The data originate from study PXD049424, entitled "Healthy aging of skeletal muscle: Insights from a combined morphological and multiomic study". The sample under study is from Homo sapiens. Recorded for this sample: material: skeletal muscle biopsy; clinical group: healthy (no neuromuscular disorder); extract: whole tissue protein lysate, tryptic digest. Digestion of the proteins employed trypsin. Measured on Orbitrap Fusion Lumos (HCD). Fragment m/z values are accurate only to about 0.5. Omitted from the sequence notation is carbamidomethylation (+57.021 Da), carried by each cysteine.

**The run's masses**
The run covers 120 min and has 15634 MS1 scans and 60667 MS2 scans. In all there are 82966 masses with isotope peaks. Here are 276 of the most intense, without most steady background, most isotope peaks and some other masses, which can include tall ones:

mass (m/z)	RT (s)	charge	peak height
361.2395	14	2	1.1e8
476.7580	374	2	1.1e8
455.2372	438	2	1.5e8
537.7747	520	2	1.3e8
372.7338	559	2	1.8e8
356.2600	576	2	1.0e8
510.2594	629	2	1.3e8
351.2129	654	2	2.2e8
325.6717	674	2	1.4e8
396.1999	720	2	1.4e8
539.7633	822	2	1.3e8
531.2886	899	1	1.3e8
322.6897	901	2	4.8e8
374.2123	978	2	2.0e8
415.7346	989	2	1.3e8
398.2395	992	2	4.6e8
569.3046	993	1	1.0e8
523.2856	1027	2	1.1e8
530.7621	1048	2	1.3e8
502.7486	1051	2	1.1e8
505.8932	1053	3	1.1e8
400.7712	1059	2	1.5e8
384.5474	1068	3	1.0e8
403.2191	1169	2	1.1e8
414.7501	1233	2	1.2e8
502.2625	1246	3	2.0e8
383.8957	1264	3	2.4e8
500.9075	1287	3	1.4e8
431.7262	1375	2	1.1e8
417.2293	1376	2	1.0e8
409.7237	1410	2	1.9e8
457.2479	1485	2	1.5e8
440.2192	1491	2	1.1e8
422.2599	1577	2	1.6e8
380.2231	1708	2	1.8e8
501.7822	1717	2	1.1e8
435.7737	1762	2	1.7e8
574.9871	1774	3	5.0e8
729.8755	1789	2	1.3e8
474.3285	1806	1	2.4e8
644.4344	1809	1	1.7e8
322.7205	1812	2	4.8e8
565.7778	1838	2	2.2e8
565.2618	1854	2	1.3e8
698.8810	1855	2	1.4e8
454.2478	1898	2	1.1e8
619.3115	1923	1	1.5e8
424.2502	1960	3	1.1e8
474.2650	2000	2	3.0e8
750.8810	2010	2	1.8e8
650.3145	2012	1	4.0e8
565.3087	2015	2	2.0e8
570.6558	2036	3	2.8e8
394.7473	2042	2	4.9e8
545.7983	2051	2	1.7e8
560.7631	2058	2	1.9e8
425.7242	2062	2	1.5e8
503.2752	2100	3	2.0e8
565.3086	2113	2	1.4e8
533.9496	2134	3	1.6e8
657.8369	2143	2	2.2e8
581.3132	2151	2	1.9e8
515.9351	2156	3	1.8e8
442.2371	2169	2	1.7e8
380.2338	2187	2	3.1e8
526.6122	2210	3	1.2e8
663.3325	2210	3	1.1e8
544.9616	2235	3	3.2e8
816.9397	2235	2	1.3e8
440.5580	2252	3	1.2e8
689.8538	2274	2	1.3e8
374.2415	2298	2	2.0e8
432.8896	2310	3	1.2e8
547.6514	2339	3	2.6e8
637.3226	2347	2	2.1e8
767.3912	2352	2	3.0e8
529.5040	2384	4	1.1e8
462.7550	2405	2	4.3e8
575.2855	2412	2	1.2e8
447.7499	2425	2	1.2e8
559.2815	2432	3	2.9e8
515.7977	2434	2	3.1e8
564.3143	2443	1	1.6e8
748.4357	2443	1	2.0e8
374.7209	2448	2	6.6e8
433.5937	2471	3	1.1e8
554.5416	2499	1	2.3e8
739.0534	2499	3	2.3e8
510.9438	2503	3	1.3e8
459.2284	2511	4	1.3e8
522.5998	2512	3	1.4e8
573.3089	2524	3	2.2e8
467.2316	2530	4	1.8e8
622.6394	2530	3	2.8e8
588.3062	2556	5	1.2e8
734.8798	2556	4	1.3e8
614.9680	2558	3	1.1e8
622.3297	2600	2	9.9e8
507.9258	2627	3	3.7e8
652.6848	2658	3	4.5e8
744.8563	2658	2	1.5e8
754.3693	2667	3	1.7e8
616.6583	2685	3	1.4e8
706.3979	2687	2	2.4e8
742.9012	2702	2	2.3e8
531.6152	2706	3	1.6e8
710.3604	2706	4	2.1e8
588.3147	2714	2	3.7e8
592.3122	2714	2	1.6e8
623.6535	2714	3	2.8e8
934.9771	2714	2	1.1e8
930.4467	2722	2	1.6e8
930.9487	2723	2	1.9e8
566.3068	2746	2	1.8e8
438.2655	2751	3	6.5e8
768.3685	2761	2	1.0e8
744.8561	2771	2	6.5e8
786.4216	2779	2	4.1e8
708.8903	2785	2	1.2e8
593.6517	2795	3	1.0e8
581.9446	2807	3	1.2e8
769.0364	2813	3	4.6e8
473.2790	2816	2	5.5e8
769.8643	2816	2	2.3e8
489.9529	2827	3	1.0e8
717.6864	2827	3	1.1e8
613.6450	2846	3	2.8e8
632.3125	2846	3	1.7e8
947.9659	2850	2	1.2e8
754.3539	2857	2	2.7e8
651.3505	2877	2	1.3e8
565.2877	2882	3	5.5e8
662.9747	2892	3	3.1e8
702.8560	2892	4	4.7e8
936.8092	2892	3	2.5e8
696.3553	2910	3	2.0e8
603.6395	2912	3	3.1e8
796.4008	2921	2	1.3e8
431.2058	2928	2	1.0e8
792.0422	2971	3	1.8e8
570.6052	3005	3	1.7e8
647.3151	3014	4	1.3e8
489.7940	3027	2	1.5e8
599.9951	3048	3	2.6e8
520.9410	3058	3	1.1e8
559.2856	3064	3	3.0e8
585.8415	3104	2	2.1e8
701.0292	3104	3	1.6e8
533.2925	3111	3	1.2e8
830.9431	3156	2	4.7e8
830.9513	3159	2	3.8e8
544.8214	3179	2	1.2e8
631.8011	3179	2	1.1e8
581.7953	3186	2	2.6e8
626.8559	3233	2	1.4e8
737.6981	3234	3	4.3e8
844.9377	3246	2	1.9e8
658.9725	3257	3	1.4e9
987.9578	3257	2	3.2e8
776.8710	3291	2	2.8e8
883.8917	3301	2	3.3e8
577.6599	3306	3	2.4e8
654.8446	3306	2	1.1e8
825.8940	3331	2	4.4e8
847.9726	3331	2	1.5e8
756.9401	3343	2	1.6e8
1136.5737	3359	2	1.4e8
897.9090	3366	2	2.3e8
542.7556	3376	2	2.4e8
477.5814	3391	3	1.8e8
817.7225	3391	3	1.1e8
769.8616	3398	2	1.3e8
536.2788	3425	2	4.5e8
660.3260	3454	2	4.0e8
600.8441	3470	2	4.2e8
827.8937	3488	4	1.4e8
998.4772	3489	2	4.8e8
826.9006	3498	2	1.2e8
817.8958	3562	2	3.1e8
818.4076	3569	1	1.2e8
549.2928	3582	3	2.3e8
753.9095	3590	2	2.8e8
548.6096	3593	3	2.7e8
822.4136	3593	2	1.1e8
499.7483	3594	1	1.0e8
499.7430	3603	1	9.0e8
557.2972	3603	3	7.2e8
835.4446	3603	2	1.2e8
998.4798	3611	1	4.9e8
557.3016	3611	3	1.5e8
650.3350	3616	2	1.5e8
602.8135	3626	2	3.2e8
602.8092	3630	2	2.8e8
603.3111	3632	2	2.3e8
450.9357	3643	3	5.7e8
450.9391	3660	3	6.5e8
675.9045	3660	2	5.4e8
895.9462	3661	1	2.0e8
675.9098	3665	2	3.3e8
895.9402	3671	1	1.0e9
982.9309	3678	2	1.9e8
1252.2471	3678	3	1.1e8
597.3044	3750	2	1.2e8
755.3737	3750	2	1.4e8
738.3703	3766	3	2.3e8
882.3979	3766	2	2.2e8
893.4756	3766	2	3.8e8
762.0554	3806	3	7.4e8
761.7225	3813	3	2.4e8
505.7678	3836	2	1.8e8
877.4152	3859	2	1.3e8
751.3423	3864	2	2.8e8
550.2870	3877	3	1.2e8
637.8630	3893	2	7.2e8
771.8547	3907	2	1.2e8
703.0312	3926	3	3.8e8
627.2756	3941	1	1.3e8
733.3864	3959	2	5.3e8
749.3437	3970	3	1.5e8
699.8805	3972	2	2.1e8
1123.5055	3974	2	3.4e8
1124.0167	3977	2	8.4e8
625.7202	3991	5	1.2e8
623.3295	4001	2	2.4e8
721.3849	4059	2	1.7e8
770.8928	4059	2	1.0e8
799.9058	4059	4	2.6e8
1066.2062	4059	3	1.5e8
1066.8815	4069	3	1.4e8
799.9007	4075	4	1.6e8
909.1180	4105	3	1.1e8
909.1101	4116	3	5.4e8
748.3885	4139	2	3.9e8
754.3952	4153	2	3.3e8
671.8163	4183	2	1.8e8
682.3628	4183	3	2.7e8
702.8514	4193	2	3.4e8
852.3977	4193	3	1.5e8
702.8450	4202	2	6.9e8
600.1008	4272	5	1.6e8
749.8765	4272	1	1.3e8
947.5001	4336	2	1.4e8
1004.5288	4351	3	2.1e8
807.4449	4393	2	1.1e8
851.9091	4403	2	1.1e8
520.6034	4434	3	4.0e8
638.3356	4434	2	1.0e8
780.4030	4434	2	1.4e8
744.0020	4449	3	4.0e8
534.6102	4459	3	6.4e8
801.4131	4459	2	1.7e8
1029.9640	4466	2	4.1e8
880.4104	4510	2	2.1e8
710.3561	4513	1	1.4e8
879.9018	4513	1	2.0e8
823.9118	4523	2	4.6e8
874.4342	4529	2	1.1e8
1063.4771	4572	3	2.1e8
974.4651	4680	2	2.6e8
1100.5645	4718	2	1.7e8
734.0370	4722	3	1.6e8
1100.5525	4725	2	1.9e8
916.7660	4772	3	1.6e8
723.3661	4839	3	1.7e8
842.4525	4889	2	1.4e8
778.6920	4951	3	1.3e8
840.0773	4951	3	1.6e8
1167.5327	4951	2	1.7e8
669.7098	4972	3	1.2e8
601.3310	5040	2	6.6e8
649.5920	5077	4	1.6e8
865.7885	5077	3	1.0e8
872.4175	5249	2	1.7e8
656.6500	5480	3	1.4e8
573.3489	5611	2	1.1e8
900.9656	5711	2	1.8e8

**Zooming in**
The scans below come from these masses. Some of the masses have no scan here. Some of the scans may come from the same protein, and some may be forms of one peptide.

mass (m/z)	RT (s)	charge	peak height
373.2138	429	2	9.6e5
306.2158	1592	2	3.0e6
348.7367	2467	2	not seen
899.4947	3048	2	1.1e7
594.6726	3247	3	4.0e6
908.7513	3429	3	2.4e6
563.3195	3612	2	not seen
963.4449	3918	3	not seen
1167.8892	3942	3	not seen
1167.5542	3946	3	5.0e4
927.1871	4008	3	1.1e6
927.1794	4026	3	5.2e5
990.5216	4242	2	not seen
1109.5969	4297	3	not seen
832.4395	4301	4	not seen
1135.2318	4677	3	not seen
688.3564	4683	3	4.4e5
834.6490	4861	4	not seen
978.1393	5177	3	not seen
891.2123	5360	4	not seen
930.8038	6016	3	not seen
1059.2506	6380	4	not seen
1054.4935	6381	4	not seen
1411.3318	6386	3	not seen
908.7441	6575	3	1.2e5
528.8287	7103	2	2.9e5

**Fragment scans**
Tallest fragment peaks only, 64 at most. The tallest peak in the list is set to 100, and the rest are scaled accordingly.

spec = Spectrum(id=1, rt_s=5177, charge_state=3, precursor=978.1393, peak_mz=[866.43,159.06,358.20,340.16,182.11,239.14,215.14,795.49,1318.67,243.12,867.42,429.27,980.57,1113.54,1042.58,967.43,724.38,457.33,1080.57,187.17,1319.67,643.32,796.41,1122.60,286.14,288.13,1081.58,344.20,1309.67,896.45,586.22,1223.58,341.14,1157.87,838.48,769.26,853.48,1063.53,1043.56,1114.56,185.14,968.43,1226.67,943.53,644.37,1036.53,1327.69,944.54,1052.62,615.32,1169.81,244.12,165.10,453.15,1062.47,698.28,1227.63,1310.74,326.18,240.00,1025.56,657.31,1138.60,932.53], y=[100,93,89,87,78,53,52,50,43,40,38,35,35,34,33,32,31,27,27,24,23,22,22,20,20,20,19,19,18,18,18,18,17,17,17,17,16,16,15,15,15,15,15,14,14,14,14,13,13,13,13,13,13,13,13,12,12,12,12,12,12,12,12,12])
Proposed peptide: IEDVWGENVALTWTPPKDDGNAAITGY [99%]
Ion assignments: 159.06 -> imm W; 358.20 -> b3+; 340.16 -> y3+; 182.11 -> y1+; 239.14 -> y2+; 215.14 -> a2+; 1318.67 -> y13+; 243.12 -> b2+; 429.27 -> a4+; 1113.54 -> b10+; 1042.58 -> b9+; 457.33 -> b4+; 1319.67 -> y13+ iso1; 643.32 -> b5+; 1309.67 -> b12-H2O+; 1043.56 -> b9+ iso1; 1114.56 -> b10+ iso1; 1226.67 -> b11+; 943.53 -> b8+; 1327.69 -> b12+; 1052.62 -> y20++; 615.32 -> a5+; 1169.81 -> b21++; 453.15 -> y4+; 1227.63 -> b11+ iso1; 1310.74 -> b12-H2O+ iso1; 1025.56 -> b9-NH3+

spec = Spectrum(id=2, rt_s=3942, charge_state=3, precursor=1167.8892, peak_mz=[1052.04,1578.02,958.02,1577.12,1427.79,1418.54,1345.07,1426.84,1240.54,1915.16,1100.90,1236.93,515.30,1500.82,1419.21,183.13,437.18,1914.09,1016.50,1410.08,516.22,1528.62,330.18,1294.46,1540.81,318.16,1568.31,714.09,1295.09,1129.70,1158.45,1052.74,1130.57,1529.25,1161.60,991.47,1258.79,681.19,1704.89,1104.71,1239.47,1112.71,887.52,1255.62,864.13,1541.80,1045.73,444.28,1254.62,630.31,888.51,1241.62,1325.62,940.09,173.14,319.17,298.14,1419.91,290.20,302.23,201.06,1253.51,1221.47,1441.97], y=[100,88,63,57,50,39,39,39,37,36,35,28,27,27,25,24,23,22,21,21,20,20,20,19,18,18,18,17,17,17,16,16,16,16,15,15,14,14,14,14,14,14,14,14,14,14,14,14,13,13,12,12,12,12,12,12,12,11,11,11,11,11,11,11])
Proposed peptide: VTFPGYFTDSCSSHPLYN[Deamidated]PAELEEKDAIGVR via the M+1 peak [90%]
Ion assignments: 1052.04 -> y28+++; 958.02 -> y17++ or b25+++; 1577.12 -> y28++; 1418.54 -> y25++; 1345.07 -> y24++; 1426.84 -> y13+; 1915.16 -> y17+; 1100.90 -> y29+++; 1236.93 -> y22++; 515.30 -> y5+; 183.13 -> b2-H2O+; 1016.50 -> y9+; 1528.62 -> y27++; 330.18 -> b3-H2O+; 1294.46 -> y23++; 1568.31 -> y28-H2O++; 714.09 -> y13++ or y19+++; 1129.70 -> y10+; 1161.60 -> precursor-H2O+++; 1258.79 -> y11+; 1704.89 -> y15+; 1104.71 -> y20-H2O++; 1112.71 -> y10-NH3+; 887.52 -> y8+; 444.28 -> y4+; 630.31 -> y6+; 173.14 -> a2+; 201.06 -> b2+

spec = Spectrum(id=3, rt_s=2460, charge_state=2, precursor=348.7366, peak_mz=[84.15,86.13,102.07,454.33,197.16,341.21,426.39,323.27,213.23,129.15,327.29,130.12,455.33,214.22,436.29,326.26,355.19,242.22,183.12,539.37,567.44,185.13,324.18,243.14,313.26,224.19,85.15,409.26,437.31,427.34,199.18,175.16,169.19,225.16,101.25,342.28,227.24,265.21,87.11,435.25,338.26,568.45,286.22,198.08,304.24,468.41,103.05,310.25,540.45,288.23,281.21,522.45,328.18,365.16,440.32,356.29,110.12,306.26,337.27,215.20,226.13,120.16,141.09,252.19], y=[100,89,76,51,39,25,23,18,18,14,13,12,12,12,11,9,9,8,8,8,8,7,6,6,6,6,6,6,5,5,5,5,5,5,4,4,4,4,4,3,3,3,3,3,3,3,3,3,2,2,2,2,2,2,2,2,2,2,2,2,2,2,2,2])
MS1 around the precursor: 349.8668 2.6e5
Proposed peptide: no reliable match

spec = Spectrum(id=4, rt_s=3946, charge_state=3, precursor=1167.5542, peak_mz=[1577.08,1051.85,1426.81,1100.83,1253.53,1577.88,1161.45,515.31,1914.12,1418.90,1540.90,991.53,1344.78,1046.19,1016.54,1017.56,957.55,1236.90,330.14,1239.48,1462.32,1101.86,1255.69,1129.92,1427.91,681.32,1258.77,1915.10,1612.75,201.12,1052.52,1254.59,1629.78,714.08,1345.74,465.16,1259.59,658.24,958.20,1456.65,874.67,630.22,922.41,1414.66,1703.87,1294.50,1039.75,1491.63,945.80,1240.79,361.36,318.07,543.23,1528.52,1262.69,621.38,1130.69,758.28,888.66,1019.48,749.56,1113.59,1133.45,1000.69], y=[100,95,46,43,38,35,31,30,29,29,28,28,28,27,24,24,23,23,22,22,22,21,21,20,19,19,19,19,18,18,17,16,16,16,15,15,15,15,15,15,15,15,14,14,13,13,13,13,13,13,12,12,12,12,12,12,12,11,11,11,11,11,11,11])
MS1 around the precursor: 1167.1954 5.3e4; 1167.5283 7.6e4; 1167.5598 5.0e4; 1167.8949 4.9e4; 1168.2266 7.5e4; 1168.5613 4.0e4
Proposed peptide: VTFPGYFTDSCSSHPLYNPAELEEKDAIGVR via the M+1 peak [70%]; or VTFPGYFTDSCSSHPLYN[Deamidated]PAELEEKDAIGVR [25%]
Ion assignments (best match): 1577.08 -> y28++; 1051.85 -> y28+++; 1426.81 -> y13+; 1100.83 -> y29+++; 1161.45 -> precursor-H2O+++; 515.31 -> y5+; 1914.12 -> y17+; 1540.90 -> y14+; 1344.78 -> y24++; 1016.54 -> y9+; 957.55 -> y17++ or b25+++; 1236.90 -> y22++; 330.14 -> b3-H2O+; 1129.92 -> y10+; 1427.91 -> y13+ iso1; 1258.77 -> y11+; 1915.10 -> y17+ iso1; 201.12 -> b2+; 714.08 -> y13++; 1259.59 -> y11+ iso1; 630.22 -> y6+ or y11++; 1703.87 -> y15+; 1294.50 -> y23++; 1240.79 -> y11-H2O+; 1528.52 -> y27++; 758.28 -> y7+; 1019.48 -> y27+++ or b27+++

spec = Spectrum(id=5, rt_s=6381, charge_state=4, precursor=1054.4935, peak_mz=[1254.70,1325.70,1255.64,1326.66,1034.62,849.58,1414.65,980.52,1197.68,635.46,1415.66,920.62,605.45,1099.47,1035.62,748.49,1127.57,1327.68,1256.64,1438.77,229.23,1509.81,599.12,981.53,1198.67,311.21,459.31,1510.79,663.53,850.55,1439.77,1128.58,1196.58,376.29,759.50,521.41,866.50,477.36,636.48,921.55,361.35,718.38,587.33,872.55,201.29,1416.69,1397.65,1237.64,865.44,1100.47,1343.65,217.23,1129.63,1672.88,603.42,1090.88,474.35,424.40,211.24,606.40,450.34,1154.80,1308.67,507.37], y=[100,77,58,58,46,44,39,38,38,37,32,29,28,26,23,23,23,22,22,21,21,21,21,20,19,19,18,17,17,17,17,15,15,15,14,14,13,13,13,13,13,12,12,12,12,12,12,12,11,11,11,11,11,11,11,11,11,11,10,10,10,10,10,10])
Proposed peptide: NPVYEDFDFSEAPMFTQPLVNTYAIAGYNATLNCSVR [99%]
Ion assignments: 1254.70 -> y11+; 1325.70 -> y12+; 1255.64 -> y11+ iso1; 1326.66 -> y12+ iso1; 1034.62 -> y9+; 849.58 -> y7+; 1414.65 -> b12+; 980.52 -> b8+; 1197.68 -> y10+; 635.46 -> y5+; 1415.66 -> b12+ iso1; 920.62 -> y8+; 1035.62 -> y9+ iso1; 748.49 -> y6+; 1127.57 -> b9+; 1438.77 -> y13+; 1509.81 -> y14+; 981.53 -> b8+ iso1; 1198.67 -> y10+ iso1; 311.21 -> b3+; 1510.79 -> y14+ iso1; 663.53 -> y12++; 850.55 -> y7+ iso1; 1439.77 -> y13+ iso1; 1128.58 -> b9+ iso1; 1196.58 -> b10-H2O+; 521.41 -> y4+; 636.48 -> y5+ iso1; 921.55 -> y8+ iso1; 361.35 -> y3+; 718.38 -> b6+; 1397.65 -> b12-NH3+; 1237.64 -> y11-NH3+; 865.44 -> b7+; 1343.65 -> b11+; 1672.88 -> y15+; 603.42 -> b5+; 474.35 -> b4+; 1308.67 -> y12-NH3+

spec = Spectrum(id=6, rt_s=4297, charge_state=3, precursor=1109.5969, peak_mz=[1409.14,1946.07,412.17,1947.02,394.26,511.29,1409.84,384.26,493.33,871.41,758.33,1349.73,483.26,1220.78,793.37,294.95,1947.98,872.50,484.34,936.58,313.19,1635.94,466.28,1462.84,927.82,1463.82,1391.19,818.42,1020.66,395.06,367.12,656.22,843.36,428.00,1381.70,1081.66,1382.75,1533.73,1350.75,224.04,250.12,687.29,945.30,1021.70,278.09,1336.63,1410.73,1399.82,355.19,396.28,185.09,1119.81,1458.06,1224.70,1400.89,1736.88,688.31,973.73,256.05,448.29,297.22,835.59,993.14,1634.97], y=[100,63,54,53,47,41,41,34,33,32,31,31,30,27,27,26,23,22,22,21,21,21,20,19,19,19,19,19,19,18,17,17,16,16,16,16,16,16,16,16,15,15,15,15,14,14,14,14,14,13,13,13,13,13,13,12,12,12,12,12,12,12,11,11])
Proposed peptide: GPSAVVPSTSTGGVALPITTAIETVNIHGDHSLK [90%]
Ion assignments: 1409.14 -> y28++; 1946.07 -> y18+; 412.17 -> b5+; 1947.02 -> y18+ iso1; 394.26 -> b5-H2O+; 511.29 -> b6+; 384.26 -> a5+; 493.33 -> b6-H2O+; 1349.73 -> y12+; 1220.78 -> y11+; 793.37 -> y7+; 484.34 -> y4+; 313.19 -> b4+; 466.28 -> y4-H2O+; 1462.84 -> y13+; 1463.82 -> y13+ iso1; 818.42 -> y15++; 1020.66 -> y9+; 1381.70 -> b16+; 1382.75 -> b16+ iso1; 1533.73 -> y14+; 1350.75 -> y12+ iso1; 687.29 -> y19+++; 1021.70 -> y9+ iso1; 1336.63 -> b28++; 1399.82 -> y28-H2O++; 973.73 -> y18++; 1634.97 -> y15+

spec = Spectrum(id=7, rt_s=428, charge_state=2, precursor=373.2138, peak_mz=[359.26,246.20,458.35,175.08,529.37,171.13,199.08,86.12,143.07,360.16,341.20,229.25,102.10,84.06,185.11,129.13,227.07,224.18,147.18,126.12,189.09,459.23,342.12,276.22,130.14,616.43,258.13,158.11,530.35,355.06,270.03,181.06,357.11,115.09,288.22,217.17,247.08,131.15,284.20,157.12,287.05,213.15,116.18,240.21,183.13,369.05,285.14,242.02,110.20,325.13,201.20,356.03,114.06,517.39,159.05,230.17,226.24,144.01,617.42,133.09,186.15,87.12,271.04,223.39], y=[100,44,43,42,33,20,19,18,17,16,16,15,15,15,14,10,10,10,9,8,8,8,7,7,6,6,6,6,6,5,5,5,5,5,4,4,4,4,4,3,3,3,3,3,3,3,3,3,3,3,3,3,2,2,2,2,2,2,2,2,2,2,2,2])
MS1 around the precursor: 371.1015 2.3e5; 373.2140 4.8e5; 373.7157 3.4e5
Proposed peptide: ESAVIAR [99%]
Ion assignments: 359.26 -> y3+; 246.20 -> y2+; 458.35 -> y4+; 175.08 -> y1+; 529.37 -> y5+; 199.08 -> b2-H2O+; 86.12 -> imm L/I; 360.16 -> y3+ iso1; 341.20 -> y3-H2O+; 229.25 -> y2-NH3+; 102.10 -> a1+; 189.09 -> a2+; 459.23 -> y4+ iso1; 616.43 -> y6+; 158.11 -> y1-NH3+; 530.35 -> y5+ iso1; 288.22 -> b3+; 217.17 -> b2+; 157.12 -> y1-H2O+; 617.42 -> y6+ iso1

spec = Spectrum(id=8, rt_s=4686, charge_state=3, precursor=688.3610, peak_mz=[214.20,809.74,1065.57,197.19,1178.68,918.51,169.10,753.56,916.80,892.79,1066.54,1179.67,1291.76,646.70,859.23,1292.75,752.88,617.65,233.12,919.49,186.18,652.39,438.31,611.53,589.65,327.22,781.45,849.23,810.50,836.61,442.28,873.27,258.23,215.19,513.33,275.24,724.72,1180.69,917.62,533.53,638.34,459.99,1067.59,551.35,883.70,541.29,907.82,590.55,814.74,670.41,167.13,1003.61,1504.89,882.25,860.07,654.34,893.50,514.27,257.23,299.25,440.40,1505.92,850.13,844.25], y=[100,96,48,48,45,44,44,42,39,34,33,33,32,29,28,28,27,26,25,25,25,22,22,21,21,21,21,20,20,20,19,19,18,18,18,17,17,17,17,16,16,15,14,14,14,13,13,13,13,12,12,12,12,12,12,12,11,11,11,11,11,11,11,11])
Proposed peptide: [Acetyl]-M[Oxidation]ATRGGAGVAMAVWSLLSAR [25%]; or [Acetyl]-MATRGGAGVAM[Oxidation]AVWSLLSAR [10%]
Ion assignments (best match): 809.74 -> b16++; 859.23 -> b9+; 752.88 -> b15++; 233.12 -> a2+; 652.39 -> y12++; 541.29 -> y5-H2O+; 167.13 -> y3++; 1504.89 -> b15+; 860.07 -> b9+ iso1; 1505.92 -> b15+ iso1

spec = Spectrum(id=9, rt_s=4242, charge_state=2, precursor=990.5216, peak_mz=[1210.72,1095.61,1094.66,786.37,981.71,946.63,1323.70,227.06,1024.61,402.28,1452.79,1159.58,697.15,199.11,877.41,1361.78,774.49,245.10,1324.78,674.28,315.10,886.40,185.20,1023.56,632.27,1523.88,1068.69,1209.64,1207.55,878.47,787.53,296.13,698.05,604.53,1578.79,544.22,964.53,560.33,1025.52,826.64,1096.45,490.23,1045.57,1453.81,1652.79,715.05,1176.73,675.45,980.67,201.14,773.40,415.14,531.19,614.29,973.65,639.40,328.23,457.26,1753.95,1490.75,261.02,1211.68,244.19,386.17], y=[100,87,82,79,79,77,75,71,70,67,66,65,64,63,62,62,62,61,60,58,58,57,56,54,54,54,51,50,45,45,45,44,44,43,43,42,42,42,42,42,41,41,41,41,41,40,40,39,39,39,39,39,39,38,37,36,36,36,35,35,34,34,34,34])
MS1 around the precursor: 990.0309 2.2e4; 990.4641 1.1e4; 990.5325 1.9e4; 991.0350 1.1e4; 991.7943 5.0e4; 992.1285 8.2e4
Proposed peptide: unidentified

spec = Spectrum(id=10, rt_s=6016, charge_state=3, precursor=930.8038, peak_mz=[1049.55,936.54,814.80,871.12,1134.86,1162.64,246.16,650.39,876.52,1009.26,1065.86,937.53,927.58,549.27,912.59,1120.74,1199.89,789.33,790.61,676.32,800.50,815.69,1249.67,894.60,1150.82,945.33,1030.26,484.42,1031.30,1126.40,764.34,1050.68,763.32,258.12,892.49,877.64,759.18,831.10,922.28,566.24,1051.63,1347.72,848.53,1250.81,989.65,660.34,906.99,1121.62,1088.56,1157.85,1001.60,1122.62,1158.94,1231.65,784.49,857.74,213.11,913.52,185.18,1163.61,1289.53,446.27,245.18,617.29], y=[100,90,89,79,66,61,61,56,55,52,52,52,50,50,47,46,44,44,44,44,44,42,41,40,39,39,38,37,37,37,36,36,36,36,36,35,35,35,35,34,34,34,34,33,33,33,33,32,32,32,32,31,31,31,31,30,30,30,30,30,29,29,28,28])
Proposed peptide: YDIMHLRPMGDLGQLLFLEWDAR via the M+1 peak [95%]
Ion assignments: 1049.55 -> y8+; 936.54 -> y7+; 871.12 -> b15++; 1162.64 -> y9+; 246.16 -> y2+; 1009.26 -> y17++; 1065.86 -> y18++; 937.53 -> y7+ iso1; 927.58 -> b16++; 1199.89 -> y20++; 789.33 -> y6+; 676.32 -> y5+; 1050.68 -> y8+ iso1; 1347.72 -> y11+; 660.34 -> b5+; 1163.61 -> y9+ iso1

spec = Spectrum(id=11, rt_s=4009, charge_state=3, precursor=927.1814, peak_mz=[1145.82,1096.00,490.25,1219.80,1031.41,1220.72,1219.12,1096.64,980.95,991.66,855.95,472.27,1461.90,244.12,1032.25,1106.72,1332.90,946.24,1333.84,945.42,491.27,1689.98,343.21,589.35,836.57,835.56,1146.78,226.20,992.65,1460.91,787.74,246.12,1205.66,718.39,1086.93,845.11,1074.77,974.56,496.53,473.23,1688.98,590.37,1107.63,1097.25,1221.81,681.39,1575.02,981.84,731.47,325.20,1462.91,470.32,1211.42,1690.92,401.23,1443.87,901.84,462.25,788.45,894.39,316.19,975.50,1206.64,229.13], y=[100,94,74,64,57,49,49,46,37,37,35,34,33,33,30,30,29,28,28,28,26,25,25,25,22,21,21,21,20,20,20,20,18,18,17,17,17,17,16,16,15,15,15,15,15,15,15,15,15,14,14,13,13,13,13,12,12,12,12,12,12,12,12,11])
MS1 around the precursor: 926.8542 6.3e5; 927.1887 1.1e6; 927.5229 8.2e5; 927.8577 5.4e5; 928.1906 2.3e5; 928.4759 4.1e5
Proposed peptide: VDKFVETASIDIQIIDRPGPPQ[Deamidated]IVK [40%]; or VDKFVETASIDIQ[Deamidated]IIDRPGPPQIVK [40%]
Ion assignments (best match): 1145.82 -> y21++; 1096.00 -> y20++; 490.25 -> b4+; 1031.41 -> y19++; 1220.72 -> y11+; 1219.12 -> y22++; 980.95 -> y18++; 855.95 -> y23+++; 472.27 -> b4-H2O+; 1461.90 -> y13+; 945.42 -> y17++; 491.27 -> b4+ iso1; 1689.98 -> y15+; 343.21 -> b3+; 589.35 -> b5+; 836.57 -> y8+; 992.65 -> y9+; 246.12 -> y2+; 1205.66 -> b11+; 718.39 -> b6+; 974.56 -> y9-H2O+; 1107.63 -> y10+; 1221.81 -> y11+ iso1; 681.39 -> b18+++; 1575.02 -> y14+; 731.47 -> y13++; 325.20 -> b3-H2O+; 1462.91 -> y13+ iso1; 470.32 -> y4-H2O+; 1211.42 -> b22++; 1690.92 -> y15+ iso1; 1443.87 -> y13-H2O+; 462.25 -> a4+; 788.45 -> y14++; 894.39 -> b16++ or y24+++; 975.50 -> y9-H2O+ iso1; 1206.64 -> b11+ iso1; 229.13 -> y2-NH3+

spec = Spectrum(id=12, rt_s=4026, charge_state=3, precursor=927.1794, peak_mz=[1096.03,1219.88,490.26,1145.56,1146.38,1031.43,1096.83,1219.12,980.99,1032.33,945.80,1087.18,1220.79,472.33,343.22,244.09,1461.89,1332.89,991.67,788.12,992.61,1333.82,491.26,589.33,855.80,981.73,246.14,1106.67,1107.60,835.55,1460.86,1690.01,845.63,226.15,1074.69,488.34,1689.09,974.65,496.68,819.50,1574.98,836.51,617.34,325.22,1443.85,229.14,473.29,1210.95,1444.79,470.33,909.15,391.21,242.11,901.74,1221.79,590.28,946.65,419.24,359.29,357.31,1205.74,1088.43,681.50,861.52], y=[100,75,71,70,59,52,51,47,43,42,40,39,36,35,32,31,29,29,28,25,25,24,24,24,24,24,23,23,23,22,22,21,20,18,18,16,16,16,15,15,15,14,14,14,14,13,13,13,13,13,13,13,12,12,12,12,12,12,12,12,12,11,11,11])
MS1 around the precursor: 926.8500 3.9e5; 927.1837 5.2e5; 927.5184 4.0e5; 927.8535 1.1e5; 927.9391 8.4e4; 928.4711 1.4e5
Proposed peptide: VDKFVETASIDIQIIDRPGPPQ[Deamidated]IVK [75%]; or VDKFVETASIDIQ[Deamidated]IIDRPGPPQIVK [15%]
Ion assignments (best match): 1096.03 -> y20++; 490.26 -> b4+; 1145.56 -> y21++; 1031.43 -> y19++; 1219.12 -> y22++; 980.99 -> y18++; 945.80 -> y17++; 1087.18 -> y20-H2O++; 472.33 -> b4-H2O+; 343.22 -> b3+; 1461.89 -> y13+; 788.12 -> y14++; 992.61 -> y9+; 491.26 -> b4+ iso1; 589.33 -> b5+; 855.80 -> y23+++; 246.14 -> y2+; 1107.60 -> y10+; 1690.01 -> y15+; 845.63 -> y15++; 488.34 -> y4+; 974.65 -> y9-H2O+; 819.50 -> b7+ or y8-NH3+; 1574.98 -> y14+; 836.51 -> y8+; 325.22 -> b3-H2O+; 1443.85 -> y13-H2O+; 229.14 -> y2-NH3+; 1444.79 -> y13-H2O+ iso1; 470.33 -> y4-H2O+; 590.28 -> b5+ iso1; 359.29 -> y3+; 1205.74 -> b11+

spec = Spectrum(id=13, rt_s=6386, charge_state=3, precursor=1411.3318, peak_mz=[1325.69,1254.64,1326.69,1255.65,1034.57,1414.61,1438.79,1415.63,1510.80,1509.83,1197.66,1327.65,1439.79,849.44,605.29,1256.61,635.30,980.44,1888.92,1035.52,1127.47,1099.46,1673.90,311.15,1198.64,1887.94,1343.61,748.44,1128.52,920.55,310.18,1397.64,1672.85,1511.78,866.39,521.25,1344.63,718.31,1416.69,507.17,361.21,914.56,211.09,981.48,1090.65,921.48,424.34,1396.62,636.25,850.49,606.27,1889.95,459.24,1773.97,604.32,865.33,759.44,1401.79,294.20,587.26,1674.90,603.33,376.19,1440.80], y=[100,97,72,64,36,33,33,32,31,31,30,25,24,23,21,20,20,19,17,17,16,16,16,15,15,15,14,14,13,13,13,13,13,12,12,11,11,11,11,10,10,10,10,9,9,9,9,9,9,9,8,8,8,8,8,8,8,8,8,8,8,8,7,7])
Proposed peptide: NPVYEDFDFSEAPM[Oxidation]FTQPLVNTYAIAGYNATLNCSVR via the M+1 peak [50%]; or NPVYEDFDFSEAP[Oxidation]MFTQPLVNTYAIAGYNATLNCSVR via the M+1 peak [20%]; or NPVYEDFDFSEAPM[Oxidation]FTQPLVN[Deamidated]TYAIAGYNATLNCSVR [5%]; or NPVYEDFDFSEAPM[Oxidation]FTQPLVNTYAIAGYN[Deamidated]ATLNCSVR [5%]
Ion assignments (best match): 1325.69 -> y12+; 1254.64 -> y11+; 1326.69 -> y12+ iso1; 1255.65 -> y11+ iso1; 1034.57 -> y9+; 1414.61 -> b12+; 1438.79 -> y13+; 1415.63 -> b12+ iso1; 1510.80 -> y14+ iso1; 1509.83 -> y14+; 1197.66 -> y10+; 1439.79 -> y13+ iso1; 849.44 -> y7+; 635.30 -> y5+; 980.44 -> b8+; 1888.92 -> y17+ iso1; 1035.52 -> y9+ iso1; 1127.47 -> b9+; 1099.46 -> y20++ or a9+; 1673.90 -> y15+ iso1; 311.15 -> b3+; 1198.64 -> y10+ iso1; 1887.94 -> y17+; 1343.61 -> b11+; 748.44 -> y6+; 1128.52 -> b9+ iso1; 920.55 -> y8+; 1672.85 -> y15+; 521.25 -> y4+; 1344.63 -> b11+ iso1; 718.31 -> b6+; 361.21 -> y3+; 981.48 -> b8+ iso1; 921.48 -> y8+ iso1; 1396.62 -> b12-H2O+; 636.25 -> y5+ iso1; 850.49 -> y7+ iso1; 1773.97 -> y16+; 865.33 -> b7+; 294.20 -> b3-NH3+; 603.33 -> b5+

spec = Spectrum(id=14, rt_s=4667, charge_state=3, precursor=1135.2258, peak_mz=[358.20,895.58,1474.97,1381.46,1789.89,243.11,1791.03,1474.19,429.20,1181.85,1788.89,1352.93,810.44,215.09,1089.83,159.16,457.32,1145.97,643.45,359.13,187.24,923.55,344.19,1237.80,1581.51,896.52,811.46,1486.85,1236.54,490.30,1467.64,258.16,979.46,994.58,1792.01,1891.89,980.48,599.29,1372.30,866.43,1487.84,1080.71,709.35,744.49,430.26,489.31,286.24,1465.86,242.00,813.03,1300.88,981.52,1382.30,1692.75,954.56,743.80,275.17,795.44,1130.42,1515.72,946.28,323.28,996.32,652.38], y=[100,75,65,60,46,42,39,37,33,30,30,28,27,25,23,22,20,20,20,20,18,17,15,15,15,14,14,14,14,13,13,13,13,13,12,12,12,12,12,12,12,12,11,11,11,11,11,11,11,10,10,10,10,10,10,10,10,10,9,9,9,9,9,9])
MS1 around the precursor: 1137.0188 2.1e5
Compared with scan 1, this peptide measures about 471.26 Da heavier. The peaks in common include that scan's b2+, b3+, b4+ and b5+. Moved by the same mass: that scan's y13+ to 1789.89 (y17+ here).
Proposed peptide: IEDVWGENVALTWTPPKDDGN[Deamidated]AAITGYTIQK [90%]
Ion assignments: 358.20 -> b3+; 895.58 -> y17++; 1381.46 -> y26++; 1789.89 -> y17+; 243.11 -> b2+; 1791.03 -> y17+ iso1; 1474.19 -> y27++; 429.20 -> a4+; 1181.85 -> y22++; 1352.93 -> y25++ or y13+; 810.44 -> y7+; 215.09 -> a2+; 1089.83 -> y20++; 159.16 -> imm W; 457.32 -> b4+; 1145.97 -> y21++; 643.45 -> b5+; 359.13 -> b3+ iso1; 923.55 -> y8+; 1237.80 -> y12+; 1581.51 -> y29++; 811.46 -> y7+ iso1; 1467.64 -> y14+; 258.16 -> y2-NH3+; 994.58 -> y9+; 1372.30 -> y26-H2O++; 1080.71 -> y20-H2O++; 709.35 -> y6+; 489.31 -> y4+; 1692.75 -> y16+; 275.17 -> y2+; 946.28 -> y18++; 652.38 -> y5+

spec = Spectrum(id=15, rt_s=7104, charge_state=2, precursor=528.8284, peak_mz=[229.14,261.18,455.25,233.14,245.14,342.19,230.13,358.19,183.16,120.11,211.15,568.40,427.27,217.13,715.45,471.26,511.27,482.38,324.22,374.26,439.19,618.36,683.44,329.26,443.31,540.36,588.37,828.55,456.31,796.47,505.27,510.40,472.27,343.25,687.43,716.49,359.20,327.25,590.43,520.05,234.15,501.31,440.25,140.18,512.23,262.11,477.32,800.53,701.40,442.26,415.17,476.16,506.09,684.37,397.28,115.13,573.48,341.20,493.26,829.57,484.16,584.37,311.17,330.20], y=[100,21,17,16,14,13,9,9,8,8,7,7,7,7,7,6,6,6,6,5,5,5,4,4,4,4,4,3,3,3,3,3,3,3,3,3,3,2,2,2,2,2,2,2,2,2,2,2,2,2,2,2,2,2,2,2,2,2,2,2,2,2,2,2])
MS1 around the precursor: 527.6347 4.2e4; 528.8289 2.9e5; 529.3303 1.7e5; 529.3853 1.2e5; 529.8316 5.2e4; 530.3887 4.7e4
Proposed peptide: LFLPFPLPL [99%]
Ion assignments: 229.14 -> y2+; 261.18 -> b2+; 233.14 -> a2+; 342.19 -> y3+; 120.11 -> imm F; 211.15 -> y2-H2O+; 715.45 -> b6+; 471.26 -> b4+; 324.22 -> y3-H2O+; 374.26 -> b3+; 439.19 -> y4+; 618.36 -> b5+; 683.44 -> y6+; 443.31 -> a4+; 828.55 -> b7+; 796.47 -> y7+; 687.43 -> a6+; 716.49 -> b6+ iso1; 800.53 -> a7+; 684.37 -> y6+ iso1; 829.57 -> b7+ iso1

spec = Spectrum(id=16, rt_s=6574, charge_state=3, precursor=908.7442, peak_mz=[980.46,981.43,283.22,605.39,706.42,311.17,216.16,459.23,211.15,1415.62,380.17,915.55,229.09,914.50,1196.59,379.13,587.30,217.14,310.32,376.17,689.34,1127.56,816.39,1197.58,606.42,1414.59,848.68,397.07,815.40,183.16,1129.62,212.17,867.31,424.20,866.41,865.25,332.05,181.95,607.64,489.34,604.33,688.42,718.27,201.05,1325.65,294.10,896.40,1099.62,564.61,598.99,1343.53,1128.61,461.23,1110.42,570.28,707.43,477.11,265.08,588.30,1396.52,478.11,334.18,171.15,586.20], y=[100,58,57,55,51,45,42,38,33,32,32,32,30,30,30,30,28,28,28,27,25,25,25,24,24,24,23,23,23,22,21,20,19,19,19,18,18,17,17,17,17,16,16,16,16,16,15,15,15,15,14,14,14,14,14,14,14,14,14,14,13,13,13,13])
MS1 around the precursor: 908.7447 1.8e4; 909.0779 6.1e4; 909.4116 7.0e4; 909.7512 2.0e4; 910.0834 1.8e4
Compared with scan 5, this peptide measures about 1490.73 Da lighter. Recurring here: scan 5's b3+, b6+, b8+, b9+, b11+ and b12+.
Proposed peptide: NPVYEDFDFSEAPMFTQPLVNTY [99%]
Ion assignments: 980.46 -> b8+; 981.43 -> b8+ iso1; 283.22 -> y2+; 706.42 -> y6+; 311.17 -> b3+; 380.17 -> y3-NH3+; 1196.59 -> b10-H2O+ or y10-NH3+; 379.13 -> y3-H2O+; 1127.56 -> b9+; 816.39 -> y7-H2O+; 1414.59 -> b12+; 397.07 -> y3+; 688.42 -> y6-H2O+; 718.27 -> b6+; 294.10 -> b3-NH3+; 1343.53 -> b11+; 1128.61 -> b9+ iso1; 1110.42 -> b9-NH3+; 707.43 -> y6+ iso1; 265.08 -> y2-H2O+

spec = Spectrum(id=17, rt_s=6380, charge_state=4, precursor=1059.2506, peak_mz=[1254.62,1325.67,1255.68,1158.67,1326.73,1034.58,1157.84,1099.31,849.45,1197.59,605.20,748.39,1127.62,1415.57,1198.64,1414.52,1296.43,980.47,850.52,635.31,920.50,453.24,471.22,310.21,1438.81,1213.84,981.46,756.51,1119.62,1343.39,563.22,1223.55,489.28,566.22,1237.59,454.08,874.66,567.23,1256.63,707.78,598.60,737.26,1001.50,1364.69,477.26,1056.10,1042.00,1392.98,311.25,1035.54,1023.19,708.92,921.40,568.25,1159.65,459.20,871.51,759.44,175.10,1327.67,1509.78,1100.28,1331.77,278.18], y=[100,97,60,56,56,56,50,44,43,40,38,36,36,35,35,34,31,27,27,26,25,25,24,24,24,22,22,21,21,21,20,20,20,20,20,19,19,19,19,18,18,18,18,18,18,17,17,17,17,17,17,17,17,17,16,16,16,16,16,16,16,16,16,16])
Proposed peptide: NPVYEDFDFSEAPM[Oxidation]FTQPLVNTYAIAGYNATLNCSVR via the M+3 peak [55%]; or NPVYEDFDFSEAP[Oxidation]MFTQPLVNTYAIAGYNATLNCSVR via the M+3 peak [30%]; or NPVYEDFDFSEAPMFTQP[Oxidation]LVNTYAIAGYNATLNCSVR via the M+3 peak [10%]
Ion assignments (best match): 1254.62 -> y11+; 1325.67 -> y12+; 1255.68 -> y11+ iso1; 1326.73 -> y12+ iso1; 1034.58 -> y9+; 1099.31 -> y20++; 849.45 -> y7+; 1197.59 -> y10+; 748.39 -> y6+; 1127.62 -> b9+; 1415.57 -> b12+ iso1; 1198.64 -> y10+ iso1; 1414.52 -> b12+; 980.47 -> b8+; 850.52 -> y7+ iso1; 635.31 -> y5+; 920.50 -> y8+; 1438.81 -> y13+; 1213.84 -> y22++; 981.46 -> b8+ iso1; 756.51 -> b13++; 1237.59 -> y11-NH3+; 707.78 -> b12++; 1035.54 -> y9+ iso1; 921.40 -> y8+ iso1; 175.10 -> y1+; 1509.78 -> y14+

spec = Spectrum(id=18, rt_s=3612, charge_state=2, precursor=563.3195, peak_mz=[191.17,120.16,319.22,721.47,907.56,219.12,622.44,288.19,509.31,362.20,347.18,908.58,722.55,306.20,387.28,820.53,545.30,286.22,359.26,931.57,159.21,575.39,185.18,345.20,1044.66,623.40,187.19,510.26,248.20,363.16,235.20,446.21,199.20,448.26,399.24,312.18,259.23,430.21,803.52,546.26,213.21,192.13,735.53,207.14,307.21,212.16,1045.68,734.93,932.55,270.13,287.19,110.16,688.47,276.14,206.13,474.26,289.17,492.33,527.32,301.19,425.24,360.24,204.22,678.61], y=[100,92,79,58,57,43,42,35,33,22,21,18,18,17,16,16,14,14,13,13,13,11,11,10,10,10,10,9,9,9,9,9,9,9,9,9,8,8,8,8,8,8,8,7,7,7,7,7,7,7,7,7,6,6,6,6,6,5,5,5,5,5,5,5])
Proposed peptide: AFSVVLFNTK [99%]
Ion assignments: 191.17 -> a2+; 120.16 -> imm F; 721.47 -> y6+; 907.56 -> y8+; 219.12 -> b2+; 622.44 -> y5+; 288.19 -> b3-H2O+; 509.31 -> y4+; 362.20 -> y3+; 908.58 -> y8+ iso1; 722.55 -> y6+ iso1; 306.20 -> b3+; 387.28 -> b4-H2O+; 820.53 -> y7+; 345.20 -> y3-NH3+; 623.40 -> y5+ iso1; 510.26 -> y4+ iso1; 248.20 -> y2+; 312.18 -> y5++; 803.52 -> y7-NH3+; 492.33 -> y4-NH3+

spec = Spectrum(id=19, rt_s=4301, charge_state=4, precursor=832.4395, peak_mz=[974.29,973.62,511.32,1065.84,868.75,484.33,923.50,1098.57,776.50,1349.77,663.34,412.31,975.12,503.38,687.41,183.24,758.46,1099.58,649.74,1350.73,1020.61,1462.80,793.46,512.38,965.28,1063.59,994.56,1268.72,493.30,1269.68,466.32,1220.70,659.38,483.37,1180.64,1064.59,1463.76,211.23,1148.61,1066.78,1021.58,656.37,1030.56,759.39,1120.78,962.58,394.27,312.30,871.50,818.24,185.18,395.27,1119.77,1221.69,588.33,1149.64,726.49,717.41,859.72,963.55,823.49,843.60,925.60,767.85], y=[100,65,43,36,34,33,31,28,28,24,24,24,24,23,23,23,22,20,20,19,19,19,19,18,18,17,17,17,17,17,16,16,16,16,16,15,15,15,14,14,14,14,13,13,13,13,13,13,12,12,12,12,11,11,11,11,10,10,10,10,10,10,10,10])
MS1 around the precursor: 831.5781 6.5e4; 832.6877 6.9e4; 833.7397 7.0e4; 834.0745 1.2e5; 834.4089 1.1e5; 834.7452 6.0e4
Same neutral mass as scan 6, in a different charge state and at about the same time. The peaks in common include that scan's y4+, y7+, y9+, y11+, y12+, y13+, y18++ and y19+++.
Proposed peptide: GPSAVVPSTSTGGVALPITTAIETVNIHGDHSLK [90%]
Ion assignments: 973.62 -> y18++; 511.32 -> b6+; 1065.84 -> y20++; 868.75 -> y16++; 484.33 -> y4+; 1098.57 -> b13+; 1349.77 -> y12+; 412.31 -> b5+; 687.41 -> y19+++; 1099.58 -> b13+ iso1; 649.74 -> y18+++; 1350.73 -> y12+ iso1; 1020.61 -> y9+; 1462.80 -> y13+; 793.46 -> y7+; 512.38 -> b6+ iso1; 994.56 -> b31+++; 1268.72 -> b15+; 493.30 -> b6-H2O+; 1269.68 -> b15+ iso1; 466.32 -> y4-H2O+; 1220.70 -> y11+; 483.37 -> a6+; 1463.76 -> y13+ iso1; 1021.58 -> y9+ iso1; 656.37 -> y6+; 1030.56 -> y19++; 394.27 -> b5-H2O+; 1119.77 -> y10+; 1221.69 -> y11+ iso1

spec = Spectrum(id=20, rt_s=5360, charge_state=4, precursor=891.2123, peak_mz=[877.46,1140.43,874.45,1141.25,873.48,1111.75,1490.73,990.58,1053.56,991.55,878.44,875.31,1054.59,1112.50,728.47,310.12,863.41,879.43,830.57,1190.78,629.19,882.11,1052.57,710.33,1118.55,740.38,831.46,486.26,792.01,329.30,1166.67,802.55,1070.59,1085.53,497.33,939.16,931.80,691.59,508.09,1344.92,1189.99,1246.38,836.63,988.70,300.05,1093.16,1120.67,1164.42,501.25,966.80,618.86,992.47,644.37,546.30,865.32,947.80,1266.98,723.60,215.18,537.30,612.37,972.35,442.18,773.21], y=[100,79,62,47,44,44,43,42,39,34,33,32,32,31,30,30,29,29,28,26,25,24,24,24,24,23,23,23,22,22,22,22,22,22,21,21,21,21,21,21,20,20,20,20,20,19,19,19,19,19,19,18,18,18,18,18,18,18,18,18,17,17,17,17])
Proposed peptide: QLSPTEAFPVLVGDMDNSGSLNAQVIHQLGPGLR via the M+1 peak [35%]; or QLSPTEAFPVLVGDMDNSGSLN[Deamidated]AQVIHQLGPGLR [20%]; or QLSPTEAFPVLVGDMDN[Deamidated]SGSLNAQVIHQLGPGLR [15%]; or QLSPTEAFPVLVGDMDNSGSLNAQ[Deamidated]VIHQLGPGLR [15%]
Ion assignments (best match): 877.46 -> y8+; 1140.43 -> y22++; 874.45 -> b8+; 1111.75 -> y21++; 990.58 -> y9+; 1053.56 -> b10-NH3+ or y20++; 878.44 -> y8+ iso1; 875.31 -> b8+ iso1; 830.57 -> y16++; 1052.57 -> b10-H2O+; 710.33 -> b7-NH3+; 740.38 -> y7+; 329.30 -> b3+; 1166.67 -> b11-NH3+; 1070.59 -> b10+; 1189.99 -> y23++; 1246.38 -> y24++; 988.70 -> y19++; 612.37 -> y6+; 442.18 -> y4+

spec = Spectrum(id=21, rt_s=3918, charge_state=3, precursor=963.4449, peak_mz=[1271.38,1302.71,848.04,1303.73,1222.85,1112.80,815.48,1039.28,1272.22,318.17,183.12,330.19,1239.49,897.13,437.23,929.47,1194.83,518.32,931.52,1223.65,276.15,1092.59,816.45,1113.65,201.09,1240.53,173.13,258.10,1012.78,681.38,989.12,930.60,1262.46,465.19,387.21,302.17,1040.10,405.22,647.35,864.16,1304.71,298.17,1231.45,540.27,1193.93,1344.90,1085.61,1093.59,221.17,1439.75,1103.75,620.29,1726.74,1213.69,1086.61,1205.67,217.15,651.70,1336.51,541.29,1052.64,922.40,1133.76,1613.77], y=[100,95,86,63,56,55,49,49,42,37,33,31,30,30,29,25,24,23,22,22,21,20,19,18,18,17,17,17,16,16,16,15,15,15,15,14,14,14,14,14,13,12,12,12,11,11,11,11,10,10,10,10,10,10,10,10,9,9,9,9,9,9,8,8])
Proposed peptide: VTFPGYFTDSCSSHPLYNPAELEEK [99%]
Ion assignments: 1271.38 -> y22++; 1302.71 -> y11+; 848.04 -> y22+++; 1303.73 -> y11+ iso1; 1222.85 -> y21++; 1112.80 -> y19++; 815.48 -> y7+; 1039.28 -> y18++; 183.12 -> b2-H2O+; 330.19 -> b3-H2O+; 897.13 -> y23+++; 929.47 -> y8+; 518.32 -> y4+; 276.15 -> y2+; 1092.59 -> y9+; 816.45 -> y7+ iso1; 201.09 -> b2+; 173.13 -> a2+; 258.10 -> y2-H2O+; 930.60 -> y8+ iso1; 465.19 -> y8++; 387.21 -> y3-H2O+; 405.22 -> y3+; 647.35 -> y5+; 1193.93 -> y20++; 1344.90 -> y23++; 1093.59 -> y9+ iso1; 1439.75 -> y12+; 1103.75 -> y19-H2O++; 1213.69 -> y21-H2O++; 1205.67 -> y10+; 1613.77 -> y14+

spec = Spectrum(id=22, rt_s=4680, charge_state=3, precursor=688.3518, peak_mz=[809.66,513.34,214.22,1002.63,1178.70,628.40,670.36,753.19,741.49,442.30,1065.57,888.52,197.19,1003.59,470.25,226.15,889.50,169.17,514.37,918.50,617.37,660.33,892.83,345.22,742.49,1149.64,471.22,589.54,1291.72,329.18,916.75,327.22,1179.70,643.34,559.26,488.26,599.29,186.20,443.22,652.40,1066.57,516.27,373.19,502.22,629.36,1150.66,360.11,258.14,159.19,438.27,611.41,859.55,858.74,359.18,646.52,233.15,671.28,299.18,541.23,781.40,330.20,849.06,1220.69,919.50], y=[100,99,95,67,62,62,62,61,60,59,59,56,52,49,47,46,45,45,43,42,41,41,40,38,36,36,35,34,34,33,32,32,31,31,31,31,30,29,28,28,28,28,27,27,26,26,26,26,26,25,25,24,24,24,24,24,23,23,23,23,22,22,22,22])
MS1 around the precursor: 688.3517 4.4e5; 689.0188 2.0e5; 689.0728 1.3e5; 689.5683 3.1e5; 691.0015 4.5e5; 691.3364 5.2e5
Proposed peptide: [Acetyl]-MATRGGAGVAM[Oxidation]AVWSLLSAR [75%]; or [Acetyl]-M[Oxidation]ATRGGAGVAMAVWSLLSAR [15%]
Ion assignments (best match): 809.66 -> b16++; 1002.63 -> y9+; 753.19 -> y15++ or b15++; 1003.59 -> y9+ iso1; 660.33 -> y12++; 1149.64 -> y10+; 559.26 -> y5+ or b5+; 502.22 -> b4+; 1150.66 -> y10+ iso1; 159.19 -> imm W; 859.55 -> y17++; 646.52 -> y6+; 541.23 -> b5-H2O+ or y5-H2O+; 781.40 -> y16++; 1220.69 -> y11+

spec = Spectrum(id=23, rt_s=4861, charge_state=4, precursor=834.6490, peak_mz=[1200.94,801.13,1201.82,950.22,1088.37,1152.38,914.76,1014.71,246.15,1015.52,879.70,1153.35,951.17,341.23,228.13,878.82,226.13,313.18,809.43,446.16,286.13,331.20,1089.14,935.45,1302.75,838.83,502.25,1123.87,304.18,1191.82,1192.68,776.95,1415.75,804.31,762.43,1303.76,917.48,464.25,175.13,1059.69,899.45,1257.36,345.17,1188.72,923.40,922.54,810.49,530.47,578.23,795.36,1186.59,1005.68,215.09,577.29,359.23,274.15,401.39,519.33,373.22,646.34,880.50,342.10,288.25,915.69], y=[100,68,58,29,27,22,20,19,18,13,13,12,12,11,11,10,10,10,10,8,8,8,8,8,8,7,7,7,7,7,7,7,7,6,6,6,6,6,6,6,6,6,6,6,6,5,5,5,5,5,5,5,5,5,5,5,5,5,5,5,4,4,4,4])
Proposed peptide: SGTICSSELPGAFEAAGFHLN[Deamidated]EHLYNMIIR [30%]; or SGTICSSELPGAFEAAGFHLNEHLYNMIIR via the M+1 peak [10%]
Ion assignments (best match): 1200.94 -> y21++; 801.13 -> y21+++; 950.22 -> y16++; 1088.37 -> y18++; 1152.38 -> y20++; 914.76 -> y15++; 246.15 -> b3+; 879.70 -> y14++; 341.23 -> b4-H2O+; 228.13 -> b3-H2O+; 809.43 -> y6+; 331.20 -> a4+; 935.45 -> b9+; 804.31 -> b8-H2O+; 917.48 -> b9-H2O+; 175.13 -> y1+; 1059.69 -> y8+; 1188.72 -> y9+; 922.54 -> y7+; 810.49 -> y6+ iso1; 530.47 -> y8++; 578.23 -> a6+; 359.23 -> b4+; 401.39 -> y3+; 519.33 -> b5+; 646.34 -> y5+; 288.25 -> y2+

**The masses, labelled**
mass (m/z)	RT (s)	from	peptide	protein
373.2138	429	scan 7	ESAVIAR	MYBPC1
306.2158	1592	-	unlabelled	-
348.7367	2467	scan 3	unlabelled	-
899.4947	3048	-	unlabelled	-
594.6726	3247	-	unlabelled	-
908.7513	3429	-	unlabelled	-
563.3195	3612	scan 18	AFSVVLFNTK	IDI2
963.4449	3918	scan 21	VTFPGYFTDSCSSHPLYNPAELEEK	IDI2
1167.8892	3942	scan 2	VTFPGYFTDSCSSHPLYN[Deamidated]PAELEEKDAIGVR via the M+1 peak	IDI2
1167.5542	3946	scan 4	VTFPGYFTDSCSSHPLYNPAELEEKDAIGVR via the M+1 peak (uncertain)	IDI2
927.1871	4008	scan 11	VDKFVETASIDIQIIDRPGPPQ[Deamidated]IVK (only a guess)	MYBPC1, if the peptide is right
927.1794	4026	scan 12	VDKFVETASIDIQIIDRPGPPQ[Deamidated]IVK (site uncertain)	MYBPC1
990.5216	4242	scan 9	unlabelled	-
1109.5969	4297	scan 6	GPSAVVPSTSTGGVALPITTAIETVNIHGDHSLK	MAP4
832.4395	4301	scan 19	GPSAVVPSTSTGGVALPITTAIETVNIHGDHSLK	MAP4
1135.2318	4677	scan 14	IEDVWGENVALTWTPPKDDGN[Deamidated]AAITGYTIQK	MYBPC1
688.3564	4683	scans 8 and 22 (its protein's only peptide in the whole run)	[Acetyl]-MATRGGAGVAM[Oxidation]AVWSLLSAR (site uncertain)	TMEM67 (rests on one peptide)
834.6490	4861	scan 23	SGTICSSELPGAFEAAGFHLN[Deamidated]EHLYNMIIR (only a guess)	CAPNS1, if the peptide is right
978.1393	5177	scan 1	IEDVWGENVALTWTPPKDDGNAAITGY	MYBPC1
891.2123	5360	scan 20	QLSPTEAFPVLVGDMDNSGSLNAQVIHQLGPGLR via the M+1 peak (modification uncertain)	TOMM40
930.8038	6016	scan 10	YDIMHLRPMGDLGQLLFLEWDAR via the M+1 peak	NDUFA9
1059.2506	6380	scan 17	NPVYEDFDFSEAPM[Oxidation]FTQPLVNTYAIAGYNATLNCSVR via the M+3 peak (site uncertain)	MYBPC1
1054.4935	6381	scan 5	NPVYEDFDFSEAPMFTQPLVNTYAIAGYNATLNCSVR	MYBPC1
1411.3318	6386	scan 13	NPVYEDFDFSEAPM[Oxidation]FTQPLVNTYAIAGYNATLNCSVR via the M+1 peak (modification uncertain)	MYBPC1
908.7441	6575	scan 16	NPVYEDFDFSEAPMFTQPLVNTY	MYBPC1
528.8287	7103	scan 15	LFLPFPLPL	NDUFA9

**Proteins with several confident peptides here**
- Scans 1, 5, 7, 12, 13, 14, 16 and 17: 6 peptides of Myosin-binding protein C, slow-type (MYBPC1, Q00872). These scans cover residues 915-970, 1022-1028 and 1035-1071 of its 1141 residues. Scan 11 may belong here too.
- Scans 2, 4, 18 and 21: 3 peptides of Isopentenyl-diphosphate delta-isomerase 2 (IDI2, Q9BXS1). These scans cover residues 53-62 and 75-105 of its 227 residues.
- Scans 10 and 15: 2 peptides of NADH dehydrogenase [ubiquinone] 1 alpha subcomplex subunit 9, mitochondrial (NDUFA9, Q16795). These scans cover residues 89-111 and 287-295 of its 377 residues.